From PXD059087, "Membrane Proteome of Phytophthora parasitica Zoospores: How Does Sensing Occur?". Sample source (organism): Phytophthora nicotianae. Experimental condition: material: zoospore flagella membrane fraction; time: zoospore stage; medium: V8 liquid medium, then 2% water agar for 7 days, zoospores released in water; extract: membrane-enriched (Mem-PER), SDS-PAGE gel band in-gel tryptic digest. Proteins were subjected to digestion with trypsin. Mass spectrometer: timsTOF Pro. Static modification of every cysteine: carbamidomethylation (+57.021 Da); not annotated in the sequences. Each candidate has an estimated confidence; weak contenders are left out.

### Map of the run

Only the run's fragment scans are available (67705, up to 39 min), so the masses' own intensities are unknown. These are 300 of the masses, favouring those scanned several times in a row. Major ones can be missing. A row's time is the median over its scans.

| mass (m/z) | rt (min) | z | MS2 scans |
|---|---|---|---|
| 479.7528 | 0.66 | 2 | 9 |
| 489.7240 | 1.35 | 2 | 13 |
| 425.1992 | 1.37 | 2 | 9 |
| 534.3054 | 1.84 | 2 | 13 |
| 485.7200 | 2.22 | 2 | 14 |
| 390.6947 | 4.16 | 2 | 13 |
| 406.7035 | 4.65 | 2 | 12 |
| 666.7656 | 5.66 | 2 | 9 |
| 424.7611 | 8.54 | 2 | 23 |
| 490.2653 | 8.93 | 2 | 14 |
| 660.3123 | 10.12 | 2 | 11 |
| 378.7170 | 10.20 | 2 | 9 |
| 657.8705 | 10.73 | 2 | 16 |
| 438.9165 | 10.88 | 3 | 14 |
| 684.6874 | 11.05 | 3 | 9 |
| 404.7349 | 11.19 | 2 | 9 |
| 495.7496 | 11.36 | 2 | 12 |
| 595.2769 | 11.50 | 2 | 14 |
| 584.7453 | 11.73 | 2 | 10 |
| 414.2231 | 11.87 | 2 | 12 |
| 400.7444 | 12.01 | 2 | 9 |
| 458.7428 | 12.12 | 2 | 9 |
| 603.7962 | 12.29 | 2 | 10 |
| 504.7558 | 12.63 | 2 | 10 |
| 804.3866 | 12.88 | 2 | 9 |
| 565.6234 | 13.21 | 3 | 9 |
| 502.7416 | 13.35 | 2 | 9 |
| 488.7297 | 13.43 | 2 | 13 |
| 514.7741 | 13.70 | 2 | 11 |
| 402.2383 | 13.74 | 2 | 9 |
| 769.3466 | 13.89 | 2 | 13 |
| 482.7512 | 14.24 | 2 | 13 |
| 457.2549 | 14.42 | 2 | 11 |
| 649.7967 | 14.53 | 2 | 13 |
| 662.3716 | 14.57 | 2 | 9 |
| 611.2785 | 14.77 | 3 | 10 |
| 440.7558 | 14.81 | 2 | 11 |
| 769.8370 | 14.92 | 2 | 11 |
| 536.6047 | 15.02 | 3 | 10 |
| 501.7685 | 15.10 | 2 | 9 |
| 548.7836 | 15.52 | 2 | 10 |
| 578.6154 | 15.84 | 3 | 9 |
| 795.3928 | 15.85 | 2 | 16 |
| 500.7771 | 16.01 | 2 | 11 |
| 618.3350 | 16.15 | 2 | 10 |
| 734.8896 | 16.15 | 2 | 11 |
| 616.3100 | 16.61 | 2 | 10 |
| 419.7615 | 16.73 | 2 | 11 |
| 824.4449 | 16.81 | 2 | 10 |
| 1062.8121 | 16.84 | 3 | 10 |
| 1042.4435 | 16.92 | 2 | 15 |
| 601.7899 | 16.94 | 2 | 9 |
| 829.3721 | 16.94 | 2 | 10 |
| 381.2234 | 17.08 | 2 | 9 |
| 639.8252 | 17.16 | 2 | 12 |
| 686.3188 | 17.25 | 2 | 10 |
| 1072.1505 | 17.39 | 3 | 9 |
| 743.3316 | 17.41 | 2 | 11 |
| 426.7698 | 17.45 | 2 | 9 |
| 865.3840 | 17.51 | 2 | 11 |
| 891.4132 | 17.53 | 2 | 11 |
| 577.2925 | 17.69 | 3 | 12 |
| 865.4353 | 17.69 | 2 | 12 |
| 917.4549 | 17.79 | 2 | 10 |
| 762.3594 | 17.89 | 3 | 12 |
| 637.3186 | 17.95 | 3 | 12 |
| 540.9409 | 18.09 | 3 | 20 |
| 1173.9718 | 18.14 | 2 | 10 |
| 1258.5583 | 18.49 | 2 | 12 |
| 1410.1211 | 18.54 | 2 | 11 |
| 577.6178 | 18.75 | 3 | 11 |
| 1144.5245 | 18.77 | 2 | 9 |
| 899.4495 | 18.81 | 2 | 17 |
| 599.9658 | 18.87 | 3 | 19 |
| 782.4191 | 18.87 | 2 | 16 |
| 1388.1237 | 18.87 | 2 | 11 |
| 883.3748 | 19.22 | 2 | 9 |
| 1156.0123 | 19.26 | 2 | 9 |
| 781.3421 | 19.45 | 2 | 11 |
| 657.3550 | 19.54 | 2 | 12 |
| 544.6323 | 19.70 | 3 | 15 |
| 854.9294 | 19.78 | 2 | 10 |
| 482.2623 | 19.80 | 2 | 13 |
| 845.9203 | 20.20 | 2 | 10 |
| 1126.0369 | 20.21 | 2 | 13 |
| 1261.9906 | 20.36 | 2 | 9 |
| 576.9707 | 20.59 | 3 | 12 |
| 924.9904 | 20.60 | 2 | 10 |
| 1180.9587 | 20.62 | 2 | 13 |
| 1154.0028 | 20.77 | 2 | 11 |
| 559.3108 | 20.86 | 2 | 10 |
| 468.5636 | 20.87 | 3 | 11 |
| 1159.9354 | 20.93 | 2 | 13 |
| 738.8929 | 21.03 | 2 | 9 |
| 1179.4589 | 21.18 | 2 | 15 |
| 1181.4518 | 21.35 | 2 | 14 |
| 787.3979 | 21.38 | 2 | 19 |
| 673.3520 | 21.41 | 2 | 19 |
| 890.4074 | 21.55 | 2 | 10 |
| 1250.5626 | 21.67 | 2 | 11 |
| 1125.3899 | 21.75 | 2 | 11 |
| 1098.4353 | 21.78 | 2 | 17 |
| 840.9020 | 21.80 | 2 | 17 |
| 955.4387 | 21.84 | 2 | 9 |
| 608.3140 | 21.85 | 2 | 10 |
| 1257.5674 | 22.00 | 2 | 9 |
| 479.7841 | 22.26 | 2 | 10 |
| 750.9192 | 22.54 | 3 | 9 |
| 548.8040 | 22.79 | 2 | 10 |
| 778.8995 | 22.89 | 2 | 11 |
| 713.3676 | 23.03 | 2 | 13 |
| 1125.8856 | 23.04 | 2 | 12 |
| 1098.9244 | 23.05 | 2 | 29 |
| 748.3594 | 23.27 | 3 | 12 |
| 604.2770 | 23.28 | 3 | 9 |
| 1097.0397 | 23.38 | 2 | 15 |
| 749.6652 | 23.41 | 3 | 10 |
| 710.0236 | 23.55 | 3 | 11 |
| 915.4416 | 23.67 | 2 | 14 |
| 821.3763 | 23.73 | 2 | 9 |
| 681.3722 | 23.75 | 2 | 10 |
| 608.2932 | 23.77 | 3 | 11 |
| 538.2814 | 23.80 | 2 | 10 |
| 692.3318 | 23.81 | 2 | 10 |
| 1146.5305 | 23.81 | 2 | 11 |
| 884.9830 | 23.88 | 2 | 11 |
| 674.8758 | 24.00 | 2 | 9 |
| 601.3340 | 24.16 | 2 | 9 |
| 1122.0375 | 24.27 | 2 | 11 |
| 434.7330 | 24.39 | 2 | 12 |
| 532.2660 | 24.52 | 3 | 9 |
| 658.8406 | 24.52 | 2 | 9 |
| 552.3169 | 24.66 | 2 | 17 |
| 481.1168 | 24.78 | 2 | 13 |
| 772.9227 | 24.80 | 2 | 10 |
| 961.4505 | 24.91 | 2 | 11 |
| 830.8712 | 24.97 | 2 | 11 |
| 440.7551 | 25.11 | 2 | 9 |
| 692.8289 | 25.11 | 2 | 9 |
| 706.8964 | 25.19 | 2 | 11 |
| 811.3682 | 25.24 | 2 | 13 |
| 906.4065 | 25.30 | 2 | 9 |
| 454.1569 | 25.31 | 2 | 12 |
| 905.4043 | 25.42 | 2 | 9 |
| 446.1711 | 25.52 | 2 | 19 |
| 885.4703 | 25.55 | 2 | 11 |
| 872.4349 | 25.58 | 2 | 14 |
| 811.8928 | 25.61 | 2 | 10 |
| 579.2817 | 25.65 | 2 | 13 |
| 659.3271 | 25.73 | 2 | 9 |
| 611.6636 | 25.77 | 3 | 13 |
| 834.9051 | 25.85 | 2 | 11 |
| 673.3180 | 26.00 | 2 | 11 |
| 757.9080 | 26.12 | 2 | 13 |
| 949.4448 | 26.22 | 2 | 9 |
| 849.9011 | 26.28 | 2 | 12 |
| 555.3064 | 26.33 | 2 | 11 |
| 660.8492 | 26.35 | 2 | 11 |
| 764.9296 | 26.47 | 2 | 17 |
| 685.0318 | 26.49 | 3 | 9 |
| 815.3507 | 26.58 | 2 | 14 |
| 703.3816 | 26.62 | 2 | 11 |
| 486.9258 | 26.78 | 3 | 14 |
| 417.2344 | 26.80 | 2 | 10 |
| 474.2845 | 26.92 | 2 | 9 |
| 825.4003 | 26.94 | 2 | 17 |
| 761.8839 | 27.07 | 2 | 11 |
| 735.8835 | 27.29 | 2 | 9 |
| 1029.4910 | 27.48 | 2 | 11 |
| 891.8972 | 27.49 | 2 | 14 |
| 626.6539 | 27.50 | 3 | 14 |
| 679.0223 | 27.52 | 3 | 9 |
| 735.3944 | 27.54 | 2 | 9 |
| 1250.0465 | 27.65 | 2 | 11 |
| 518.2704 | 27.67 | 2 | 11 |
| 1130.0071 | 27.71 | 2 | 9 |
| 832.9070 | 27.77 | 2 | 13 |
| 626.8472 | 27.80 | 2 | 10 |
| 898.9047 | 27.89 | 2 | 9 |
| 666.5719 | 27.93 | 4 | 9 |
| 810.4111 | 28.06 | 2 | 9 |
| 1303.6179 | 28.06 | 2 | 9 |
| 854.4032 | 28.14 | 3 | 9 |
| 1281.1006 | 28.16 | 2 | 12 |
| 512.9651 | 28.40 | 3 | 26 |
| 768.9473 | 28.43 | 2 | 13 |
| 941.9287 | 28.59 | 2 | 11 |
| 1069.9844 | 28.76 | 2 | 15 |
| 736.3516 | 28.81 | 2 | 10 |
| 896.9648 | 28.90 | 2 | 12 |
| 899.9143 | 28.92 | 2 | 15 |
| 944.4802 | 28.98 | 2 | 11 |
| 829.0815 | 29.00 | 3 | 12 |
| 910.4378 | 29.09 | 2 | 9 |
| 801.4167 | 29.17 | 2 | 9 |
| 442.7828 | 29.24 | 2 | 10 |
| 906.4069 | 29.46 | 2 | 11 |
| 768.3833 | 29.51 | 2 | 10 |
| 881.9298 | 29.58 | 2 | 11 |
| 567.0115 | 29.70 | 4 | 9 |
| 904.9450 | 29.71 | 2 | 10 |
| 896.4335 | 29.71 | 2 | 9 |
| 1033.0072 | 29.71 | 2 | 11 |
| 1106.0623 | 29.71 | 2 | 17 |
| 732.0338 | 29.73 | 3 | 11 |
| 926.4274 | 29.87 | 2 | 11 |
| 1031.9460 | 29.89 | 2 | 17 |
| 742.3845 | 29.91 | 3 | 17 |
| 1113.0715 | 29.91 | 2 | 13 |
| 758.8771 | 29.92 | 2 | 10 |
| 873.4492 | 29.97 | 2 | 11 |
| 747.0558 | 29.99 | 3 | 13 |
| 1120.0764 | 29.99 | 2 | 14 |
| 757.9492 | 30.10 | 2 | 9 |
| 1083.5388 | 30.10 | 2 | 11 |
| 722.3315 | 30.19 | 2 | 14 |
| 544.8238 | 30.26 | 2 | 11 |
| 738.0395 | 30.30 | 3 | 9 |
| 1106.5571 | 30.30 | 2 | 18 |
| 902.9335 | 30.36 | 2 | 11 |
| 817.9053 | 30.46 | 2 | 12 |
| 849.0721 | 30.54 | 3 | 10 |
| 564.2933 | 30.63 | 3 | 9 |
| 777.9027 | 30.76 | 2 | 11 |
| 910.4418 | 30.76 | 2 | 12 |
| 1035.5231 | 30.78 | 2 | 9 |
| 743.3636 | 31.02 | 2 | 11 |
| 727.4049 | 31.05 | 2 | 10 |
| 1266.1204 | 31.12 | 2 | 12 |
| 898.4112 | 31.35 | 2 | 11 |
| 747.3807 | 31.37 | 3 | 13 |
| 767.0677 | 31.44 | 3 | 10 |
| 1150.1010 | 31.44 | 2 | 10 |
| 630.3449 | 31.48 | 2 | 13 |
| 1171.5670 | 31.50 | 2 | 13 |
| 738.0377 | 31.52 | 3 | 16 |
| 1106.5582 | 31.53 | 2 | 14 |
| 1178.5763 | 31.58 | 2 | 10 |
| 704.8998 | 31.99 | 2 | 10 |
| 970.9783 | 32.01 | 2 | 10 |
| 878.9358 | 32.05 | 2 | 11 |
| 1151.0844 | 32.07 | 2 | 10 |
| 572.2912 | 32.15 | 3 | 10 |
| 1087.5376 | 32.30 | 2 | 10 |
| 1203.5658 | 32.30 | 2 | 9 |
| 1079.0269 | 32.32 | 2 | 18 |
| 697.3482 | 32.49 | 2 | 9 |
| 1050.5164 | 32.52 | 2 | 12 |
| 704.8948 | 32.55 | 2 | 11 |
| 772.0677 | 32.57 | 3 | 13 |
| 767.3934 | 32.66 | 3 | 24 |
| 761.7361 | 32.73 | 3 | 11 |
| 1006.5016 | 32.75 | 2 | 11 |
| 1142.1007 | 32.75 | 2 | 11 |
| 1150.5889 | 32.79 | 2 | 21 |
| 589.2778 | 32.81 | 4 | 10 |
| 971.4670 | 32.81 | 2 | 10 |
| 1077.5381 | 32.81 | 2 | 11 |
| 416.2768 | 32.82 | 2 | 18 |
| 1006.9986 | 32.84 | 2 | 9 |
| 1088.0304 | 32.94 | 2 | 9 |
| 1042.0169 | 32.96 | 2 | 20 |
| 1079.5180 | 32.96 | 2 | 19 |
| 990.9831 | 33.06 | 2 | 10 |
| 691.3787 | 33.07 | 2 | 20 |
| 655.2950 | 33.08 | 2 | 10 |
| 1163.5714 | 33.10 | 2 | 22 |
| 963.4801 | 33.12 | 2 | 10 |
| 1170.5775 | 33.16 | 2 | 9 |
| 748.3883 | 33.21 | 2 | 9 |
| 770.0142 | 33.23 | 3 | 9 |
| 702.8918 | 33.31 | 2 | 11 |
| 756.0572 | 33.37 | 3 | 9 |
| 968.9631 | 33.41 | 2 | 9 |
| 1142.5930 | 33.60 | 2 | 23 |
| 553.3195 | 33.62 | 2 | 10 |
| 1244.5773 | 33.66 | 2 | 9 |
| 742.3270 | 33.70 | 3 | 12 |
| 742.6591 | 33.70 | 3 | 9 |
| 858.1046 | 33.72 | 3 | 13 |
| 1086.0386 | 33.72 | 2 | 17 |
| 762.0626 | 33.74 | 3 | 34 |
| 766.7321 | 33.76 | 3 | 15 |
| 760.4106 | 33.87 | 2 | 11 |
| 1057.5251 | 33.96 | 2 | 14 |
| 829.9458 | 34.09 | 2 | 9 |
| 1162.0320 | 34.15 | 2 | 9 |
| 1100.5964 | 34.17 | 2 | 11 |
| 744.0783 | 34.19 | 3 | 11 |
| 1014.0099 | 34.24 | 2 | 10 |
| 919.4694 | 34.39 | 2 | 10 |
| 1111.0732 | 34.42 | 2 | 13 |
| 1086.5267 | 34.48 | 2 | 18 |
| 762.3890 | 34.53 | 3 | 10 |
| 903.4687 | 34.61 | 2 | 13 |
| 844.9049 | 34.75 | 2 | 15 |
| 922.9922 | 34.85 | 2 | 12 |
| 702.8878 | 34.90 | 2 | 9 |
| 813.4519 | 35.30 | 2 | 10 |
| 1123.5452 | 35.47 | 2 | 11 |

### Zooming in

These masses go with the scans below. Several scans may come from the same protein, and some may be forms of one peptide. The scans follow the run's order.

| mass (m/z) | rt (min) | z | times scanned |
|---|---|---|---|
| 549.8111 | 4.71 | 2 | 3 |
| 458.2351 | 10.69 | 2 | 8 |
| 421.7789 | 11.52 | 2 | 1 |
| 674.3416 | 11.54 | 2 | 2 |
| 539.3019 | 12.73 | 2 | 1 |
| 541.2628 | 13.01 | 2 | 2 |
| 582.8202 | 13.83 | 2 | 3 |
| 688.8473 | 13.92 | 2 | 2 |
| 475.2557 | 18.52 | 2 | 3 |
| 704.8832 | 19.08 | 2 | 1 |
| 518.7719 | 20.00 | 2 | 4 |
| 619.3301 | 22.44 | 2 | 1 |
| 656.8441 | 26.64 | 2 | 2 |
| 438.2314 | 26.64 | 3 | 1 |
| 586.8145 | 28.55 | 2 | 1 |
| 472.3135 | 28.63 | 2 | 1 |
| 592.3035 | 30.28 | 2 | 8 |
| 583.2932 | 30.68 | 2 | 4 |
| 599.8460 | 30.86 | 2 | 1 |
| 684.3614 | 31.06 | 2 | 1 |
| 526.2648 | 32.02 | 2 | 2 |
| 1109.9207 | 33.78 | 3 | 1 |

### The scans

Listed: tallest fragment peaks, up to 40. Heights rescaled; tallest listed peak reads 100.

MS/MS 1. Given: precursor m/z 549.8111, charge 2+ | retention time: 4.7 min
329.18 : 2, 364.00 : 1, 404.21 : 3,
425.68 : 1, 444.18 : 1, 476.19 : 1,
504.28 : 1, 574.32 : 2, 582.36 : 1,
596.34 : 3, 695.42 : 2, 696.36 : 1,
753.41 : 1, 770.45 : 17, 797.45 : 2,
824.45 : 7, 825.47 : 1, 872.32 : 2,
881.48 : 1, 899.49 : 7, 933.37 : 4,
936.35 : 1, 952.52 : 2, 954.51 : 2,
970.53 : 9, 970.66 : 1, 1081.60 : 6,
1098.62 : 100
Ranked matches:
#1 KAEPVAVEQK - firm
Explained peaks: precursor at 1098.62, y7 at 770.45, y9 at 970.53, y8 at 899.49, b8 at 824.45, y3 at 404.21, b6 at 596.34, y5 at 574.32, b9 at 952.52, b3 at 329.18, b7 at 695.42, y7-NH3 at 753.41, y8-H2O at 881.48

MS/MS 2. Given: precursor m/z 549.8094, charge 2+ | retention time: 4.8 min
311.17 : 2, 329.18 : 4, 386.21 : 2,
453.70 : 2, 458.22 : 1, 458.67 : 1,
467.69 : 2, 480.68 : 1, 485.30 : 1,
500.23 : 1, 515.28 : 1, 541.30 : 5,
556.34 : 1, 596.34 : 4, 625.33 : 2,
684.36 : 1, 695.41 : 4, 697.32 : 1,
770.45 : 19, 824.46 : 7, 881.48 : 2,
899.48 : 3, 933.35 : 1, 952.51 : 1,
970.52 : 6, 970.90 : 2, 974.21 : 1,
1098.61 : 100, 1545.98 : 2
The same precursor as scan 1 and at about the same time. The peaks in common include that scan's b3, b6, b7, b8, b9, y7, y8 and y9.
Ranked matches:
#1 KAEPVAVEQK - firm
Explained peaks: precursor at 1098.61, y7 at 770.45, b8 at 824.46, y9 at 970.52, precursor-NH3++ at 541.30, b7 at 695.41, b6 at 596.34, b3 at 329.18, y8 at 899.48, b3-H2O at 311.17, y3-H2O at 386.21, y8-H2O at 881.48, b9 at 952.51

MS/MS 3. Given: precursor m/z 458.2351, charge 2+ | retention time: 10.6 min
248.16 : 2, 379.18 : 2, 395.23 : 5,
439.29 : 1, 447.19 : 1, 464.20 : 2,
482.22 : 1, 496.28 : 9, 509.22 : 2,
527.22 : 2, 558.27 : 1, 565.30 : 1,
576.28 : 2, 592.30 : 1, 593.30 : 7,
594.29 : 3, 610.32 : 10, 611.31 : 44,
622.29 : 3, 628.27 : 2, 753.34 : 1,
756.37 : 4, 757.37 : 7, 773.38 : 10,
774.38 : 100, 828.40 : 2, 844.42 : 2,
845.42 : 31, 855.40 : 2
Ranked matches:
#1 AAYNTFTK - firm
Explained peaks: y5 at 610.32, y6 at 773.38, y4 at 496.28, y5-NH3 at 593.30, y3 at 395.23, y2 at 248.16, y7 at 844.42

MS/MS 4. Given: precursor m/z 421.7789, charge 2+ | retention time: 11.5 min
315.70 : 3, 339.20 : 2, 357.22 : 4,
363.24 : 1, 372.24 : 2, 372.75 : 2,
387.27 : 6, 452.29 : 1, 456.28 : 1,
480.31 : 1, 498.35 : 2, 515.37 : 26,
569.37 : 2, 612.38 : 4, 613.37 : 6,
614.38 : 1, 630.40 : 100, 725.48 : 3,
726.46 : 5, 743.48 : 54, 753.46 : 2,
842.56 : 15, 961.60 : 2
Ranked matches:
#1 VLDKLVR - firm
Explained peaks: y5 at 630.40, y6 at 743.48, y4 at 515.37, y5-NH3 at 613.37, y3 at 387.27, y6-NH3 at 726.46, y5-H2O at 612.38, y5++ at 315.70, b5 at 569.37, y6++ at 372.24, y6-H2O++ at 363.24, b4 at 456.28

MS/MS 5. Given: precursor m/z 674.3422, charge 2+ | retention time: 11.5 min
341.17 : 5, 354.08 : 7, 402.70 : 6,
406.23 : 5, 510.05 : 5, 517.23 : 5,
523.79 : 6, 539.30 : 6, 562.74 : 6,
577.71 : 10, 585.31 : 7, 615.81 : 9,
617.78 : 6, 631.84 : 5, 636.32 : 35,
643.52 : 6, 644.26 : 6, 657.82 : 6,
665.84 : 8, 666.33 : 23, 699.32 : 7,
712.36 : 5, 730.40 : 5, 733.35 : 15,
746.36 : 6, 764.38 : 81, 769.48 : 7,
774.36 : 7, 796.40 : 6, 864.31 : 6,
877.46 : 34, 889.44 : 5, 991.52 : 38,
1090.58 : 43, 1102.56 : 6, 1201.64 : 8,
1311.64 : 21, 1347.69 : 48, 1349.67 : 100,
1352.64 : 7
Ranked matches:
#1 EQVNIQTEASTK - firm
Explained peaks: y7 at 764.38, precursor at 1347.69, y10 at 1090.58, y9 at 991.52, y6 at 636.32, y8 at 877.46, precursor-NH3++ at 665.84, y7-H2O at 746.36, y4 at 406.23, b6 at 712.36

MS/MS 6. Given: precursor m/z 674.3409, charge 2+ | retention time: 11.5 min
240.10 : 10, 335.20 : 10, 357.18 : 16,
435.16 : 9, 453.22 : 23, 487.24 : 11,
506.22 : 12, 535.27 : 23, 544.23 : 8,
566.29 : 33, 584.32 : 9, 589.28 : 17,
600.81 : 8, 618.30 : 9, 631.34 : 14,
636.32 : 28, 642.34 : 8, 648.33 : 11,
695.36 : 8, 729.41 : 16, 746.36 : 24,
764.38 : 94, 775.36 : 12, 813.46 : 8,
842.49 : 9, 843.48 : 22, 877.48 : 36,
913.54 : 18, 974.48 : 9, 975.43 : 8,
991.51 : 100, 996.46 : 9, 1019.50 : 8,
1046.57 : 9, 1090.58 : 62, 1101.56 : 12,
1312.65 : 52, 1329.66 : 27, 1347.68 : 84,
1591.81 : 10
The same precursor as scan 5 and at about the same time. Shared peaks include scan 5's y6, y7, y8, y9 and y10.
Ranked matches:
#1 EQVNIQTEASTK - firm
Explained peaks: y9 at 991.51, y7 at 764.38, precursor at 1347.68, y10 at 1090.58, y8 at 877.48, b5-H2O at 566.29, y6 at 636.32, y5 at 535.27, b3 at 357.18, b2-H2O at 240.10, y3 at 335.20, y6-H2O at 618.30, b9-NH3 at 996.46, y9-NH3 at 974.48, y11-H2O++ at 600.81

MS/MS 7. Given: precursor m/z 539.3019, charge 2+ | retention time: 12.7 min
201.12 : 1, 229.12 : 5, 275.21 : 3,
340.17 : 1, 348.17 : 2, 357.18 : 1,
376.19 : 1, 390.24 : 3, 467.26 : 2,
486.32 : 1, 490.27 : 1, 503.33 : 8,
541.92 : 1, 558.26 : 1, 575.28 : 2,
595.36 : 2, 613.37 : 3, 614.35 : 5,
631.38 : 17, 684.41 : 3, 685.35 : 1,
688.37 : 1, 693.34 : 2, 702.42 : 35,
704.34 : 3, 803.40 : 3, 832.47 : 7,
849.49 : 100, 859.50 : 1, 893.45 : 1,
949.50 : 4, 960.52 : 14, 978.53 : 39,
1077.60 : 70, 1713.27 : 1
Ranked matches:
#1 VEFAQLDKK - firm
Explained peaks: y7 at 849.49, precursor at 1077.60, y8 at 978.53, y6 at 702.42, y5 at 631.38, y8-H2O at 960.52, y4 at 503.33, y7-NH3 at 832.47, y5-NH3 at 614.35, y2 at 275.21, b7 at 803.40, y6-H2O at 684.41, y5-H2O at 613.37, b5 at 575.28, b6 at 688.37, b3 at 376.19, b5-NH3 at 558.26, a2 at 201.12

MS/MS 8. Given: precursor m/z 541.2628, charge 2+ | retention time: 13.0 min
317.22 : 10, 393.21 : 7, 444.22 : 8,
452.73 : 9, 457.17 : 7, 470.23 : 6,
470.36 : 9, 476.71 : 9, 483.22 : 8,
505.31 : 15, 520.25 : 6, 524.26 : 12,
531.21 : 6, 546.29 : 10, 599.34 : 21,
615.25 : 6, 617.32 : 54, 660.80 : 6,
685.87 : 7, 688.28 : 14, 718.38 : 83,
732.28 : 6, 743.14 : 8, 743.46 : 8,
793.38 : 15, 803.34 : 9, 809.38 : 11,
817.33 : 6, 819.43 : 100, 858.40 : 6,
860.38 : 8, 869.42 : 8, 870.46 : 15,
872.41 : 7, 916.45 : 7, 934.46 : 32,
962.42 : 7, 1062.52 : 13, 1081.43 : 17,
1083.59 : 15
Ranked matches:
#1 FDTTANDIGK - firm
Explained peaks: y8 at 819.43, y7 at 718.38, y6 at 617.32, y9 at 934.46, y5 at 546.29, y3 at 317.22, b8-H2O at 860.38, y9-H2O at 916.45

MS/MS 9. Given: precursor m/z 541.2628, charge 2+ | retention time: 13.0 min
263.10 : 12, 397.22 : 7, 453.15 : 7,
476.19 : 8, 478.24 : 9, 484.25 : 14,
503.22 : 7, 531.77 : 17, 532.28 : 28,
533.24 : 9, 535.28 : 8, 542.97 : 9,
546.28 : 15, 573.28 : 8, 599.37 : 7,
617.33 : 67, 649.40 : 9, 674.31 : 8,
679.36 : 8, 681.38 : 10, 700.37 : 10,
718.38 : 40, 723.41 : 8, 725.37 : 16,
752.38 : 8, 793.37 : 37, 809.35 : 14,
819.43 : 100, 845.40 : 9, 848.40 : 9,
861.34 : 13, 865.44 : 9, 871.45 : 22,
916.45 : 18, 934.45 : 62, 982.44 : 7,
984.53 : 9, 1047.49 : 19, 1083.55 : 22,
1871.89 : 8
Same precursor as scan 8 and at about the same time. The peaks in common include scan 8's y5, y6, y7, y8 and y9.
Ranked matches:
#1 FDTTANDIGK - firm
Explained peaks: y8 at 819.43, y6 at 617.33, y9 at 934.45, y7 at 718.38, y9-H2O at 916.45, y5 at 546.28, b2 at 263.10, y7-H2O at 700.37

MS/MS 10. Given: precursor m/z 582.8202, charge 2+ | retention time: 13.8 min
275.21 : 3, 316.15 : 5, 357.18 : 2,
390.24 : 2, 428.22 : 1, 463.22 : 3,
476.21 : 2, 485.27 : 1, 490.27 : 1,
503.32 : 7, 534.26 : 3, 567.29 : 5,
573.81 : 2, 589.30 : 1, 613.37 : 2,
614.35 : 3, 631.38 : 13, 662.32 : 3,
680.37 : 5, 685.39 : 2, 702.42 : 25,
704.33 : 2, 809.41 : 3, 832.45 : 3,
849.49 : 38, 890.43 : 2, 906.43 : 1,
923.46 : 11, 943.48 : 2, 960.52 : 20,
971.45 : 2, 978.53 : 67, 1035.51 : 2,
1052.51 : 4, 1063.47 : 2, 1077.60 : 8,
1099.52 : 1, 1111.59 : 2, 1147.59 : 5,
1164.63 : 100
Relative to scan 7, the neutral mass is about 87.04 Da heavier. Recurring here: that scan's y2, y4, y5, y6, y7 and y8. Moved by the same mass: scan 7's b3 to 463.22 (b4 here), b5 to 662.32 (b6 here), b7 to 890.43 (b8 here).
Ranked matches:
#1 SVEFAQLDKK - firm
Explained peaks: precursor at 1164.63, y8 at 978.53, y7 at 849.49, y6 at 702.42, y8-H2O at 960.52, y5 at 631.38, y9 at 1077.60, y4 at 503.32, b3 at 316.15, b6 at 662.32, y5-NH3 at 614.35, b4 at 463.22, b5 at 534.26, y2 at 275.21, y3 at 390.24, y6-NH3 at 685.39, y5-H2O at 613.37, precursor-H2O++ at 573.81, b8 at 890.43, internal-QLD at 357.18, internal-EFAQ at 476.21, internal-QLDK at 485.27, internal-AQLD at 428.22

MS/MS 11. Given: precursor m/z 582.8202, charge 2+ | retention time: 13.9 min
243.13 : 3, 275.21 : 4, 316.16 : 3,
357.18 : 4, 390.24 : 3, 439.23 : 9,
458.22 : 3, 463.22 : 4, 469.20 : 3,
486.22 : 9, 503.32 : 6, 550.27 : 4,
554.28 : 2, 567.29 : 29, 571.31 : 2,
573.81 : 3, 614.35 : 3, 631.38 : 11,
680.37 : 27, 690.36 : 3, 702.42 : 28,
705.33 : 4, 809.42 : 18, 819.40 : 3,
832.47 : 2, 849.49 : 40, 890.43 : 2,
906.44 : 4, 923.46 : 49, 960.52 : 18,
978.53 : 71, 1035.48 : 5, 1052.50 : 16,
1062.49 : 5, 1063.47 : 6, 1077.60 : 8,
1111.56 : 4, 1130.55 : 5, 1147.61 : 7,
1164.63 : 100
The same precursor as scan 10 and at about the same time. Shared peaks include scan 10's y2, y3, y4, y5, y6, y7, y8 and y9.
Ranked matches:
#1 SVEFAQLDKK - firm
Explained peaks: precursor at 1164.63, y8 at 978.53, y7 at 849.49, y6 at 702.42, y8-H2O at 960.52, y5 at 631.38, y9 at 1077.60, y4 at 503.32, internal-QLD at 357.18, b4 at 463.22, y2 at 275.21, precursor-H2O++ at 573.81, y5-NH3 at 614.35, y3 at 390.24, b8 at 890.43

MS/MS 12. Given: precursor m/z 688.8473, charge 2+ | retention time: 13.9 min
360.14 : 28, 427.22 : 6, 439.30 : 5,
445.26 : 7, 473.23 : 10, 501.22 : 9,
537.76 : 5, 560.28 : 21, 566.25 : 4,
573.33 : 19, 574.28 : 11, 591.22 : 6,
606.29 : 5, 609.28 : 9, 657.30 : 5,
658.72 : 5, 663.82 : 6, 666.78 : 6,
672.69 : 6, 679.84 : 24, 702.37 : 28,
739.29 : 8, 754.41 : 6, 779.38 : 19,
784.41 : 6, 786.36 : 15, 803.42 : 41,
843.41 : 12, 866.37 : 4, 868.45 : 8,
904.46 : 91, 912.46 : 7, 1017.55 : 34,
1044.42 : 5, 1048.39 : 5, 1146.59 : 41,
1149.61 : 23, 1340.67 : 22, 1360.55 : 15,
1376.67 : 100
Ranked matches:
#1 TEEITTEPTVEK - firm
Explained peaks: y8 at 904.46, y10 at 1146.59, y7 at 803.42, y9 at 1017.55, b3 at 360.14, y6 at 702.37, precursor-H2O++ at 679.84, y5 at 573.33, b7-H2O at 786.36, b5 at 574.28, b4 at 473.23, internal-EPTV at 427.22

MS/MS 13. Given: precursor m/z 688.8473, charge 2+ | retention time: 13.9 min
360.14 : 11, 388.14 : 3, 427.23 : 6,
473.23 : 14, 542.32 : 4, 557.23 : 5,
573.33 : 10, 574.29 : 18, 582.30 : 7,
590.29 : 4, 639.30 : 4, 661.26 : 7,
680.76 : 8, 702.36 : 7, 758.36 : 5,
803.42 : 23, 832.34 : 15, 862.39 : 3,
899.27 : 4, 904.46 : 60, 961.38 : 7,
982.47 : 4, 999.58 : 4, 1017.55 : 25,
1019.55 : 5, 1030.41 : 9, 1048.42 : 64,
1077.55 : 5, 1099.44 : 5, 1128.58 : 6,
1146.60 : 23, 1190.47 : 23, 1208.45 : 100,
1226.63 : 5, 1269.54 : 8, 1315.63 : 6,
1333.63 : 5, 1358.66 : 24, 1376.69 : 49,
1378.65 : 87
The same precursor as scan 12 and at about the same time. The peaks in common include that scan's b3, b4, y5, y6, y7, y8, y9 and y10.
Ranked matches:
#1 TEEITTEPTVEK - firm
Explained peaks: y8 at 904.46, precursor at 1376.69, y9 at 1017.55, y10 at 1146.60, y7 at 803.42, b4 at 473.23, b3 at 360.14, y5 at 573.33, y6 at 702.36, y10-H2O at 1128.58

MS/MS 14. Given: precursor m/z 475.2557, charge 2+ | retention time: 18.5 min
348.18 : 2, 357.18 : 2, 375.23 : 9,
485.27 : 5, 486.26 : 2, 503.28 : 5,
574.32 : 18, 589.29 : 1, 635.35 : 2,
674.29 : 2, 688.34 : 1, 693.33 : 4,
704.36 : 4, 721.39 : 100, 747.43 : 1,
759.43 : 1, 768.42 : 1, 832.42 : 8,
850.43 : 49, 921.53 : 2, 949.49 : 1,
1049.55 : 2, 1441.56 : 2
Relative to scan 7, the neutral mass is about 128.09 Da lighter. Moved by the same mass: that scan's y4 to 375.23 (y3 here), y5 to 503.28 (y4 here), y6 to 574.32 (y5 here), y7 to 721.39 (y6 here), y8 to 850.43 (y7 here).
Ranked matches:
#1 VEFAQLDK - firm
Explained peaks: y6 at 721.39, y7 at 850.43, y5 at 574.32, y3 at 375.23, y7-H2O at 832.42, y4 at 503.28, y4-H2O at 485.27, y6-NH3 at 704.36, y4-NH3 at 486.26, internal-QLD at 357.18

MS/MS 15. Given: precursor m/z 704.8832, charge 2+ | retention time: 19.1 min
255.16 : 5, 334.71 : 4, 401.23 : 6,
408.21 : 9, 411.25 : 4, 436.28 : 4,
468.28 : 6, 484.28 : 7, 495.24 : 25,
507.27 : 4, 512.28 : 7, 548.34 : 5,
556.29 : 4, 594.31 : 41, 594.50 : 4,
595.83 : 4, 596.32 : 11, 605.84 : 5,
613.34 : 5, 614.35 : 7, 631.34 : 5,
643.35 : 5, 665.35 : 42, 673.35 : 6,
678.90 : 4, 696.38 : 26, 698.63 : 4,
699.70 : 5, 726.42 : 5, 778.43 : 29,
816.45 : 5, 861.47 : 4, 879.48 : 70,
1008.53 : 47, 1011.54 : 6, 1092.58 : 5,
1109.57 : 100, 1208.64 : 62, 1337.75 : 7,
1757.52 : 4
Ranked matches:
#1 TVVTETIAVSSSSK - firm
Explained peaks: y11 at 1109.57, y9 at 879.48, y12 at 1208.64, y10 at 1008.53, y7 at 665.35, y6 at 594.31, y8 at 778.43, precursor-NH3++ at 696.38, y5 at 495.24, y12-NH3++ at 596.32, y4 at 408.21, b5-H2O at 512.28, b6 at 631.34, b7-H2O at 726.42, y9-H2O at 861.47, y12-H2O++ at 595.83

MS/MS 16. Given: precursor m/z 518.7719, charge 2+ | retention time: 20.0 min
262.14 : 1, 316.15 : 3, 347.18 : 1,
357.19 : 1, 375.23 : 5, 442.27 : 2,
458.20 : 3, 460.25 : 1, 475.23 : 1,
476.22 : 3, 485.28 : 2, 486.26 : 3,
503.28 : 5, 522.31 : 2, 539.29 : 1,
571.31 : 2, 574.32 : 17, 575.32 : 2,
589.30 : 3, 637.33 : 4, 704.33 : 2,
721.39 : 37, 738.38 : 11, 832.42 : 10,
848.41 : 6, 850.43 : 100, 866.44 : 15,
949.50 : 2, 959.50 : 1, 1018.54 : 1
Relative to scan 14, the neutral mass is about 87.03 Da heavier. The peaks in common include scan 14's y3, y4, y5, y6 and y7.
Ranked matches:
#1 SVEFAQLDK - firm
Explained peaks: y7 at 850.43, y6 at 721.39, y5 at 574.32, y7-H2O at 832.42, y4 at 503.28, y3 at 375.23, y4-NH3 at 486.26, b3 at 316.15, internal-EFAQ at 476.22, y4-H2O at 485.28, y8 at 949.50, y2 at 262.14

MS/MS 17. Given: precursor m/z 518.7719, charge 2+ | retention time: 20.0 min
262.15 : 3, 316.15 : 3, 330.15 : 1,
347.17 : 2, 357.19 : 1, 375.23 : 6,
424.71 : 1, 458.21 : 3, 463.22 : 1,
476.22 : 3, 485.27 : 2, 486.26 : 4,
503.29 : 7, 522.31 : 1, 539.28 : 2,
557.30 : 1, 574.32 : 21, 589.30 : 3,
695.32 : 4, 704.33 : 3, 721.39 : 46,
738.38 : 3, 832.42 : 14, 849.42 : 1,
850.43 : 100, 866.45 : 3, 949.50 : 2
Same precursor as scan 16 and at about the same time. The peaks in common include that scan's b3, y3, y4, y5, y6, y7 and y8.
Ranked matches:
#1 SVEFAQLDK - firm
Explained peaks: y7 at 850.43, y6 at 721.39, y5 at 574.32, y7-H2O at 832.42, y4 at 503.29, y3 at 375.23, y4-NH3 at 486.26, internal-EFAQ at 476.22, b3 at 316.15, y8 at 949.50, internal-FAQ at 347.17, y4-H2O at 485.27, b4 at 463.22, y5-NH3 at 557.30

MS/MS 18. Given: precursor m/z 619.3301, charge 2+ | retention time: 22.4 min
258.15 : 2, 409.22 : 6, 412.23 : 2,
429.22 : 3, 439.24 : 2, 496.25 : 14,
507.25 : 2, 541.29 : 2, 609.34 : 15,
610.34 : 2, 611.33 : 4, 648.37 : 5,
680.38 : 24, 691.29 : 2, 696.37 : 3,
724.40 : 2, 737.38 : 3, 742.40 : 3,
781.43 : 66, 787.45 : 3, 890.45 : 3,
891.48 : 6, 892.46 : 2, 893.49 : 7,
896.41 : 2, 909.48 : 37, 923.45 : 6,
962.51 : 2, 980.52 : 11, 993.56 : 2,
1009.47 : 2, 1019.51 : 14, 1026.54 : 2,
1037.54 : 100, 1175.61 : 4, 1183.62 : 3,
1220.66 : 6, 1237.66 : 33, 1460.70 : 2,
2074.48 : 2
Ranked matches:
#1 TVGAQTALSSFR - firm
Explained peaks: y10 at 1037.54, y7 at 781.43, y8 at 909.48, precursor at 1237.66, y6 at 680.38, y5 at 609.34, y4 at 496.25, y9 at 980.52, y8-H2O at 891.48, y3 at 409.22, y8-NH3 at 892.46, b3 at 258.15, precursor-H2O++ at 610.34, b8-H2O at 724.40, y9-H2O at 962.51

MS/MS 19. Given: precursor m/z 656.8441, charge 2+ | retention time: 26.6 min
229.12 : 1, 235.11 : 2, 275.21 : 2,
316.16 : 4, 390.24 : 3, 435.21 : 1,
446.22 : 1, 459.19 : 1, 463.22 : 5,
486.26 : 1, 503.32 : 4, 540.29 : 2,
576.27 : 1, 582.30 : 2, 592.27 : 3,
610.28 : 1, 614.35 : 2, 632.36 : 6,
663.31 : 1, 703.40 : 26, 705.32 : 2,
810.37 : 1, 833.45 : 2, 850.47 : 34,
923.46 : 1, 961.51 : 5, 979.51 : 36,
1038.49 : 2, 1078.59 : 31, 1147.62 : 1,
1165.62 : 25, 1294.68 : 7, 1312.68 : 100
Relative to scan 10, this peptide measures about 148.05 Da heavier. Shared peaks include that scan's y2, y3 and y4. Shifted by that mass: that scan's b6 to 810.37 (b7 here), b8 to 1038.49 (b9 here), y6 to 850.47 (y7 here).
Ranked matches:
#1 FSVEFAQ[Deamidated]LDKK - firm
Explained peaks: precursor at 1312.68, y8 at 979.51, y7 at 850.47, y9 at 1078.59, y6 at 703.40, y10 at 1165.62, y5 at 632.36, y8-H2O at 961.51, b4 at 463.22, b3-H2O at 316.16, y4 at 503.32, b5-H2O at 592.27, y3 at 390.24, b9 at 1038.49, y7-NH3 at 833.45, b2 at 235.11, y2 at 275.21, a5 at 582.30, y5-H2O at 614.35, b6-H2O at 663.31, y10-H2O at 1147.62, b7 at 810.37, b5 at 610.28, b8 at 923.46, internal-VE at 229.12, internal-Q[Deamidated]LDK at 486.26

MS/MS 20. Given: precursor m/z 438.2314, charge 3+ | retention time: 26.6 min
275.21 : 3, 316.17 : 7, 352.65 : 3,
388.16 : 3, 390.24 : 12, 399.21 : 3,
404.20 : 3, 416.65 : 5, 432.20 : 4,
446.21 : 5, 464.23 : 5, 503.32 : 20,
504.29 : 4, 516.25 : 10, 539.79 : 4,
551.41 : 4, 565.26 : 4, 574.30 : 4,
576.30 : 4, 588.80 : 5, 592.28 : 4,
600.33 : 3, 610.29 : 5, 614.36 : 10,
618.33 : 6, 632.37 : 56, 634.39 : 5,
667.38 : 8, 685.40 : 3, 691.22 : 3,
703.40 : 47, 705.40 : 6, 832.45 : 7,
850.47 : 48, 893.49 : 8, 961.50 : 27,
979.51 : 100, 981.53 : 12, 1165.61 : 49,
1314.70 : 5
The same neutral mass as scan 19, in a different charge state and at about the same time. Recurring here: scan 19's y2, y3, y4, y5, y6, y7, y8 and y10.
Ranked matches:
#1 FSVEFAQ[Deamidated]LDKK - firm
Explained peaks: y8 at 979.51, y5 at 632.37, y10 at 1165.61, y7 at 850.47, y6 at 703.40, y8-H2O at 961.50, y4 at 503.32, y3 at 390.24, y5-H2O at 614.36, y7-H2O at 832.45, b3-H2O at 316.17, b5 at 610.29, y9++ at 539.79, b5-H2O at 592.28, y2 at 275.21, y6-H2O at 685.40

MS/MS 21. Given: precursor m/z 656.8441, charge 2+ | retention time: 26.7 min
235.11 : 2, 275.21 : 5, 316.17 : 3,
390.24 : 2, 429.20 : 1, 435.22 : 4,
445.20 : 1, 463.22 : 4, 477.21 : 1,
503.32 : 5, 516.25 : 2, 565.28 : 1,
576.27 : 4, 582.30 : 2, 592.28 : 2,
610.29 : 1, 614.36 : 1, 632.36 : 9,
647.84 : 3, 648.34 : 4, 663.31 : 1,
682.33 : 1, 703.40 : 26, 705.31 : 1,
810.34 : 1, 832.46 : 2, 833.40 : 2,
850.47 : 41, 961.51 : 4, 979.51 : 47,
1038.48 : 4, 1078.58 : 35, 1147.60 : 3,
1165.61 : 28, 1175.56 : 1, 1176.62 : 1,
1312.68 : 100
The same precursor as scan 19 and at about the same time. Shared peaks include scan 19's y3, y4, y5, y6, y7, y8, y9 and y10.
Ranked matches:
#1 FSVEFAQ[Deamidated]LDKK - firm
Explained peaks: precursor at 1312.68, y8 at 979.51, y7 at 850.47, y9 at 1078.58, y10 at 1165.61, y6 at 703.40, y5 at 632.36, y2 at 275.21, y4 at 503.32, y8-H2O at 961.51, b4 at 463.22, precursor-NH3++ at 648.34, a4 at 435.22, b9 at 1038.48, y10-H2O at 1147.60, b3-H2O at 316.17, precursor-H2O++ at 647.84, b2 at 235.11, y7-H2O at 832.46, b5-H2O at 592.28, y3 at 390.24, a5 at 582.30, b5 at 610.29, b4-H2O at 445.20, b6-H2O at 663.31, y5-H2O at 614.36, internal-AQ[Deamidated]LD at 429.20

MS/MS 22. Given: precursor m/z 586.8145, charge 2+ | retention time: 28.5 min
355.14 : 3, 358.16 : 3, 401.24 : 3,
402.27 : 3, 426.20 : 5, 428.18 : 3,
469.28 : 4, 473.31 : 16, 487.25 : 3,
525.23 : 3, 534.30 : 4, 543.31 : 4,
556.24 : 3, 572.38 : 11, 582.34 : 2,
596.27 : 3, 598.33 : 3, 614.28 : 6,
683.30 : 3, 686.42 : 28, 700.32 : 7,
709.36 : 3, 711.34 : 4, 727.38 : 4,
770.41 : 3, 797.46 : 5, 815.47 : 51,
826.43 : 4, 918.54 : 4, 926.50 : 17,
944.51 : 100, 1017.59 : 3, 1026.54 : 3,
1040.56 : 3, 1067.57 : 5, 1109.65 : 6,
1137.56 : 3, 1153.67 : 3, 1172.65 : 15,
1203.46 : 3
Ranked matches:
#1 DIEENVAALAK - firm
Explained peaks: y9 at 944.51, y8 at 815.47, y7 at 686.42, y9-H2O at 926.50, y5 at 473.31, y6 at 572.38, b6 at 700.32, y8-H2O at 797.46, y4 at 402.27, b3 at 358.16, y10-NH3 at 1040.56, b6-NH3 at 683.30

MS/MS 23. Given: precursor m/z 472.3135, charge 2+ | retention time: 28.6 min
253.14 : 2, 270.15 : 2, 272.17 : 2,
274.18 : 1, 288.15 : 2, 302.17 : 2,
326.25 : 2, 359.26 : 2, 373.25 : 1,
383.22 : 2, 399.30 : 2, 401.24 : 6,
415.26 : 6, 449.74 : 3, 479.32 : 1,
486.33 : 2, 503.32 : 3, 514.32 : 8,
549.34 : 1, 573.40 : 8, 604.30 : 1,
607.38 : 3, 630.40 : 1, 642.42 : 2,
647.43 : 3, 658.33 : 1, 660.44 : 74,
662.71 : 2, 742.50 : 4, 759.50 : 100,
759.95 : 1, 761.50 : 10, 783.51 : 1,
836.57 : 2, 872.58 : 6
Ranked matches:
#1 ALVSTLLVK - firm
Explained peaks: y7 at 759.50, y6 at 660.44, y5 at 573.40, internal-LVST at 401.24, y8 at 872.58, internal-STLL at 415.26, y3 at 359.26, y6-H2O at 642.42, internal-LLV at 326.25, internal-STL at 302.17

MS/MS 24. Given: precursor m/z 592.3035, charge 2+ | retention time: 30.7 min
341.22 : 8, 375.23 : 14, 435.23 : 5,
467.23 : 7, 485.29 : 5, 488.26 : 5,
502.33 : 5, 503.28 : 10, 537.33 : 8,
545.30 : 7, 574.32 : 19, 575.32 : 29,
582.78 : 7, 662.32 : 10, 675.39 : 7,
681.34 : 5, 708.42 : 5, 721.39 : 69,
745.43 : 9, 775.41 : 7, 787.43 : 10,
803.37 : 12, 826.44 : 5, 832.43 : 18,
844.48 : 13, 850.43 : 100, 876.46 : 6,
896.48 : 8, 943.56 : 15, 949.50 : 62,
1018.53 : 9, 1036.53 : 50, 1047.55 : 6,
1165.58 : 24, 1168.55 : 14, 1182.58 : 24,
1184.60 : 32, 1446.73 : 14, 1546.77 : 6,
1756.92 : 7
Against scan 16, the neutral mass is about 147.06 Da heavier. The peaks in common include that scan's y3, y4, y5, y6, y7 and y8.
Ranked matches:
#1 FSVEFAQLDK - firm
Explained peaks: y7 at 850.43, y6 at 721.39, y8 at 949.50, y9 at 1036.53, y5 at 574.32, y7-H2O at 832.43, y3 at 375.23, y4 at 503.28, y9-H2O at 1018.53, b6 at 681.34
Likely interfering peptide: LQVVAVPPFSK (2+), giving b3 at 341.22, y5 at 575.32, y7 at 745.43, y9 at 943.56

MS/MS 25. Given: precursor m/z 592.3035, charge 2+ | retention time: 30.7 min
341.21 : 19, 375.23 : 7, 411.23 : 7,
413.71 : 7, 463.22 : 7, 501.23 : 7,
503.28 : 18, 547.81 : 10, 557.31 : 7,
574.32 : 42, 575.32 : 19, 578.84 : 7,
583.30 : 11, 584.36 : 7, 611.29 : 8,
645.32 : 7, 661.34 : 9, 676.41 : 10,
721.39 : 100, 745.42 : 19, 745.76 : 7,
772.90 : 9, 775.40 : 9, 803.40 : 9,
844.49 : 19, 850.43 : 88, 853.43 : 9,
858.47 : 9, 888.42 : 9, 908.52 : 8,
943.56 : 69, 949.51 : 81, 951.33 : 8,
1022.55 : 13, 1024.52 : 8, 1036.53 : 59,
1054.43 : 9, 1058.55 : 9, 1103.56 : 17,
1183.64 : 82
Same precursor as scan 24 and at about the same time. Recurring here: scan 24's y3, y4, y5, y6, y7, y8 and y9.
Ranked matches:
#1 FSVEFAQLDK - firm
Explained peaks: y6 at 721.39, y7 at 850.43, y8 at 949.51, y9 at 1036.53, y5 at 574.32, y4 at 503.28, precursor-H2O++ at 583.30, y3 at 375.23, b4 at 463.22

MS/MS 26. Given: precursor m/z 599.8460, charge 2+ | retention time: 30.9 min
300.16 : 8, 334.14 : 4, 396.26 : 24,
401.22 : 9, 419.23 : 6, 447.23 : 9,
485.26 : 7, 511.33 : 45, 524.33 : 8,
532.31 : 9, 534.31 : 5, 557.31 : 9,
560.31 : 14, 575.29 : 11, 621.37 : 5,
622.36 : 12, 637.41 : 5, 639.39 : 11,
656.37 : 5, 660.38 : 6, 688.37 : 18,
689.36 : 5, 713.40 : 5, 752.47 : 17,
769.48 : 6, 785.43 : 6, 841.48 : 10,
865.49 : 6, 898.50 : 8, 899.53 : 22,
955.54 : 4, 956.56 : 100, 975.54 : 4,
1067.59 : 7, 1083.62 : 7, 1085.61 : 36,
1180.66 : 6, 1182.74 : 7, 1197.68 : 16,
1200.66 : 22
Ranked matches:
#1 IEGFLQPLGKP - firm
Explained peaks: y9 at 956.56, y5 at 511.33, y10 at 1085.61, y4-H2O at 396.26, y8 at 899.53, b6 at 688.37, y7 at 752.47, b5 at 560.31, y6-NH3 at 622.36, y6 at 639.39, a5 at 532.31, b4 at 447.23, b3 at 300.16, b8 at 898.50, y10-H2O at 1067.59, b10 at 1083.62, b7 at 785.43, a6 at 660.38, b9 at 955.54

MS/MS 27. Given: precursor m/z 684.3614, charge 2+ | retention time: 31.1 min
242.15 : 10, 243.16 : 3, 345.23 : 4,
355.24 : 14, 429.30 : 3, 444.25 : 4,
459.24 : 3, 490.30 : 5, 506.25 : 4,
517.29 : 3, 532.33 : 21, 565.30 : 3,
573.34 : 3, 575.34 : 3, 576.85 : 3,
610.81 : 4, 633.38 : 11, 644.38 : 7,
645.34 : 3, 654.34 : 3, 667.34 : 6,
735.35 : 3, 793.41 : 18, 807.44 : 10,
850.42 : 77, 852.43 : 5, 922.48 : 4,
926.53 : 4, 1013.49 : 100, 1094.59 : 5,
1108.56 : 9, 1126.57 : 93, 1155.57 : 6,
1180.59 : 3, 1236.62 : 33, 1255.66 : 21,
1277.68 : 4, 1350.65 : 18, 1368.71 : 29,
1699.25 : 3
Ranked matches:
#1 IQIYGCTPIFR - firm
Explained peaks: y8 at 1013.49, y9 at 1126.57, y7 at 850.42, y10-H2O at 1236.62, y4 at 532.33, y6 at 793.41, y5 at 633.38, b2 at 242.15, y9-H2O at 1108.56, b6 at 735.35

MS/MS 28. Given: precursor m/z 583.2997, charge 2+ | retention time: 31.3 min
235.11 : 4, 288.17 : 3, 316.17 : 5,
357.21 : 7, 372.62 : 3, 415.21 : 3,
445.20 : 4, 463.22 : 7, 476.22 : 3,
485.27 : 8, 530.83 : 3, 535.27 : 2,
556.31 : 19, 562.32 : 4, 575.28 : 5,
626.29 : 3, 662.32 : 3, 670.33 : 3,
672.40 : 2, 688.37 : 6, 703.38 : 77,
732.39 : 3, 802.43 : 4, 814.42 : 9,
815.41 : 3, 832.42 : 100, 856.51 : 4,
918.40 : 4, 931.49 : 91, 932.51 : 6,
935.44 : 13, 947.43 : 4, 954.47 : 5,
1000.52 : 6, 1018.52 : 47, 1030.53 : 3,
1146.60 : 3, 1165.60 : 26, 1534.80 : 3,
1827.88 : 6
Against scan 24, this peptide measures about 18.01 Da lighter. Moved by the same mass: that scan's y3 to 357.21, y4 to 485.27, y5 to 556.31, y6 to 703.38, y7 to 832.42.
Ranked matches:
#1 FSVEFAQLD[Dehydrated]K - good
Explained peaks: y7 at 832.42, y8 at 931.49, y6 at 703.38, y9 at 1018.52, precursor at 1165.60, y5 at 556.31, y7-H2O at 814.42, y4 at 485.27, y3 at 357.21, b4 at 463.22, y9-H2O at 1000.52, b3-H2O at 316.17, b2 at 235.11

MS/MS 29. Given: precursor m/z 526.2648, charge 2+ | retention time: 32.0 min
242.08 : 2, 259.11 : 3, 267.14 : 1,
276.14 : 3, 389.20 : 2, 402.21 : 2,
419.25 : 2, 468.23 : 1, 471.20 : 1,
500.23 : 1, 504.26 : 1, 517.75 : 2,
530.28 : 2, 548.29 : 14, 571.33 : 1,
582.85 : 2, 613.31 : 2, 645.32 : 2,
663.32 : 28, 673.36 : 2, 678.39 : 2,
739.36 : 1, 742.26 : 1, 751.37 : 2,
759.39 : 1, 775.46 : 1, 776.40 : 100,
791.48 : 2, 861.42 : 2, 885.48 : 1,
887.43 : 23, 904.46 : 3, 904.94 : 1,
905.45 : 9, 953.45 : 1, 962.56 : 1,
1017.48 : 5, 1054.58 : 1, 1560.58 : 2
Ranked matches:
#1 FQLDELMR - firm
Explained peaks: y6 at 776.40, y5 at 663.32, y7-NH3 at 887.43, y4 at 548.29, b2 at 276.14, y7 at 904.46, b2-NH3 at 259.11, y4-H2O at 530.28, precursor-NH3++ at 517.75, y3 at 419.25

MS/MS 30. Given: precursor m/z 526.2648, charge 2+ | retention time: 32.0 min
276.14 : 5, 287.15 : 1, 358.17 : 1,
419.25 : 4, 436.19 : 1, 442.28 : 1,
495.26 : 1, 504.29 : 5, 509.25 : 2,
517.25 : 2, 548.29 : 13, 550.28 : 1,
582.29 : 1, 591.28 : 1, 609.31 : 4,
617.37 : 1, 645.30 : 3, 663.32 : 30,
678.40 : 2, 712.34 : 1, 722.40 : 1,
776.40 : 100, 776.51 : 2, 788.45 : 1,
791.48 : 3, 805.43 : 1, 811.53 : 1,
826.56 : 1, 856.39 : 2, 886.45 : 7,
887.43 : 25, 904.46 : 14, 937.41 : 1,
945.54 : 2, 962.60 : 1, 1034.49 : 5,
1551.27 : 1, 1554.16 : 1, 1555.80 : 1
The same precursor as scan 29 and at about the same time. The peaks in common include that scan's b2, y3, y4, y5, y6 and y7.
Ranked matches:
#1 FQLDELMR - firm
Explained peaks: y6 at 776.40, y5 at 663.32, y7-NH3 at 887.43, y7 at 904.46, y4 at 548.29, y7-H2O at 886.45, b2 at 276.14, y3 at 419.25, y5-H2O at 645.30

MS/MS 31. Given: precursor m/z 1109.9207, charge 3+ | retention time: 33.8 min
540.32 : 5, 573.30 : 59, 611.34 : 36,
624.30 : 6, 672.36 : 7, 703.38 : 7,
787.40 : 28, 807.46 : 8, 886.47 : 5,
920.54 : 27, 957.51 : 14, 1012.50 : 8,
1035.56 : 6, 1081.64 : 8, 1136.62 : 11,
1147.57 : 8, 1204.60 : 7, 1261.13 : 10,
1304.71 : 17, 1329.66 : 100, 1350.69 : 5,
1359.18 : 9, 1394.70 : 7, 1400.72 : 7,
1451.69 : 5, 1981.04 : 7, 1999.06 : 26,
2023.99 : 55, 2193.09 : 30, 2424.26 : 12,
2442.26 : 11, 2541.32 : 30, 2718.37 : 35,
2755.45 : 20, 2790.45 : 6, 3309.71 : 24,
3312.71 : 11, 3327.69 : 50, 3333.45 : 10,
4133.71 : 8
Ranked matches:
#1 TLEPVAPVIDTPAPPATEQAPSSTAVDVPDSVR - good
Explained peaks: y13 at 1329.66, y5 at 573.30, y20 at 2023.99, precursor at 3327.69, b6 at 611.34, b26 at 2541.32, y7 at 787.40, b9 at 920.54, b20 at 1999.06, b28 at 2755.45, b13 at 1304.71, y9 at 957.51, b25-H2O at 2424.26, b25 at 2442.26, b11 at 1136.62, y25++ at 1261.13, y27++ at 1359.18, b8 at 807.46, y20++ at 1012.50, y24++ at 1204.60, y14 at 1400.72, y6 at 672.36, y28++ at 1394.70, b20-H2O at 1981.04, b10 at 1035.56, internal-PPATEQ at 624.30, y8 at 886.47, y27-NH3++ at 1350.69

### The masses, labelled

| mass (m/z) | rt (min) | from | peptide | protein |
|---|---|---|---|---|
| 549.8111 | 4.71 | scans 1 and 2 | KAEPVAVEQK | Uncharacterized protein (W2P7X6) |
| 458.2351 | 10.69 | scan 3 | AAYNTFTK | Lipid-binding serum glycoprotein N-terminal domain-containing protein (W2HC04) |
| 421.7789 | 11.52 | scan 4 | VLDKLVR | Lipid-binding serum glycoprotein N-terminal domain-containing protein (W2HC04) |
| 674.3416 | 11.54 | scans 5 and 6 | EQVNIQTEASTK | Tyrosine-protein kinase ephrin type A/B receptor-like domain-containing protein (W2GF76) |
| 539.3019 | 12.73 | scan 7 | VEFAQLDKK | Lipid-binding serum glycoprotein N-terminal domain-containing protein (W2HC04) |
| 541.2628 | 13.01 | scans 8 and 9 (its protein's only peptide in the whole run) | FDTTANDIGK | EF-hand domain-containing family member C2 (W2JPJ7) (rests on one peptide) |
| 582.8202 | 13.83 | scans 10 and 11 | SVEFAQLDKK | Lipid-binding serum glycoprotein N-terminal domain-containing protein (W2HC04) |
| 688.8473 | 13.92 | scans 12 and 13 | TEEITTEPTVEK | Uncharacterized protein (W2P7X6) |
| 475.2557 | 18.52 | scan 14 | VEFAQLDK | Lipid-binding serum glycoprotein N-terminal domain-containing protein (W2HC04) |
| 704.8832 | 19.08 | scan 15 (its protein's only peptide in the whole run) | TVVTETIAVSSSSK | Vacuolar protein sorting-associated protein 54 (W2NMZ1) (rests on one peptide) |
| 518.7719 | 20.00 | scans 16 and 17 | SVEFAQLDK | Lipid-binding serum glycoprotein N-terminal domain-containing protein (W2HC04) |
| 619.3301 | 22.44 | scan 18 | TVGAQTALSSFR | Cilia- and flagella-associated protein 206 (W2I8E0) |
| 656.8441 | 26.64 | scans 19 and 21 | FSVEFAQ[Deamidated]LDKK | Lipid-binding serum glycoprotein N-terminal domain-containing protein (W2HC04) |
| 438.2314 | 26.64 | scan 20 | FSVEFAQ[Deamidated]LDKK | Lipid-binding serum glycoprotein N-terminal domain-containing protein (W2HC04) |
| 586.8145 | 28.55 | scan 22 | DIEENVAALAK | Cilia- and flagella-associated protein 206 (W2I8E0) |
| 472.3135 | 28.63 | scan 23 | ALVSTLLVK | Tyrosine-protein kinase ephrin type A/B receptor-like domain-containing protein (W2GF76) |
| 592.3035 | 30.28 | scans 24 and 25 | FSVEFAQLDK | Lipid-binding serum glycoprotein N-terminal domain-containing protein (W2HC04) |
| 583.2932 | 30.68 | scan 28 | FSVEFAQLD[Dehydrated]K | Lipid-binding serum glycoprotein N-terminal domain-containing protein (W2HC04) |
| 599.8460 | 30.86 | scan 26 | IEGFLQPLGKP | Tyrosine-protein kinase ephrin type A/B receptor-like domain-containing protein (W2GF76) |
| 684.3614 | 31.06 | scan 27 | IQIYGCTPIFR | Tyrosine-protein kinase ephrin type A/B receptor-like domain-containing protein (W2GF76) |
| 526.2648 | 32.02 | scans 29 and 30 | FQLDELMR | Cilia- and flagella-associated protein 206 (W2I8E0) |
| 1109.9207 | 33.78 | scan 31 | TLEPVAPVIDTPAPPATEQAPSSTAVDVPDSVR | Uncharacterized protein (W2P7X6) |

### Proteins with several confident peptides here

- Scans 1, 2, 12, 13 and 31: 3 peptides of Uncharacterized protein (L914_00677, W2P7X6). These scans cover residues 25-34, 60-92 and 277-288 of its 731 residues.
- Scans 3, 4, 7, 10, 11, 14, 16, 17, 19, 20, 21, 24, 25 and 28: 8 peptides of Lipid-binding serum glycoprotein N-terminal domain-containing protein (L914_04475, W2HC04). These scans cover residues 128-138 and 268-282 of its 321 residues.
- Scans 5, 6, 23, 26 and 27: 4 peptides of Tyrosine-protein kinase ephrin type A/B receptor-like domain-containing protein (L915_13536, W2GF76). These scans cover residues 372-380, 393-403 and 527-549 of its 1744 residues.
- Scans 18, 22, 29 and 30: 3 peptides of Cilia- and flagella-associated protein 206 (L916_16592, W2I8E0). These scans cover residues 198-205, 230-240 and 623-634 of its 727 residues.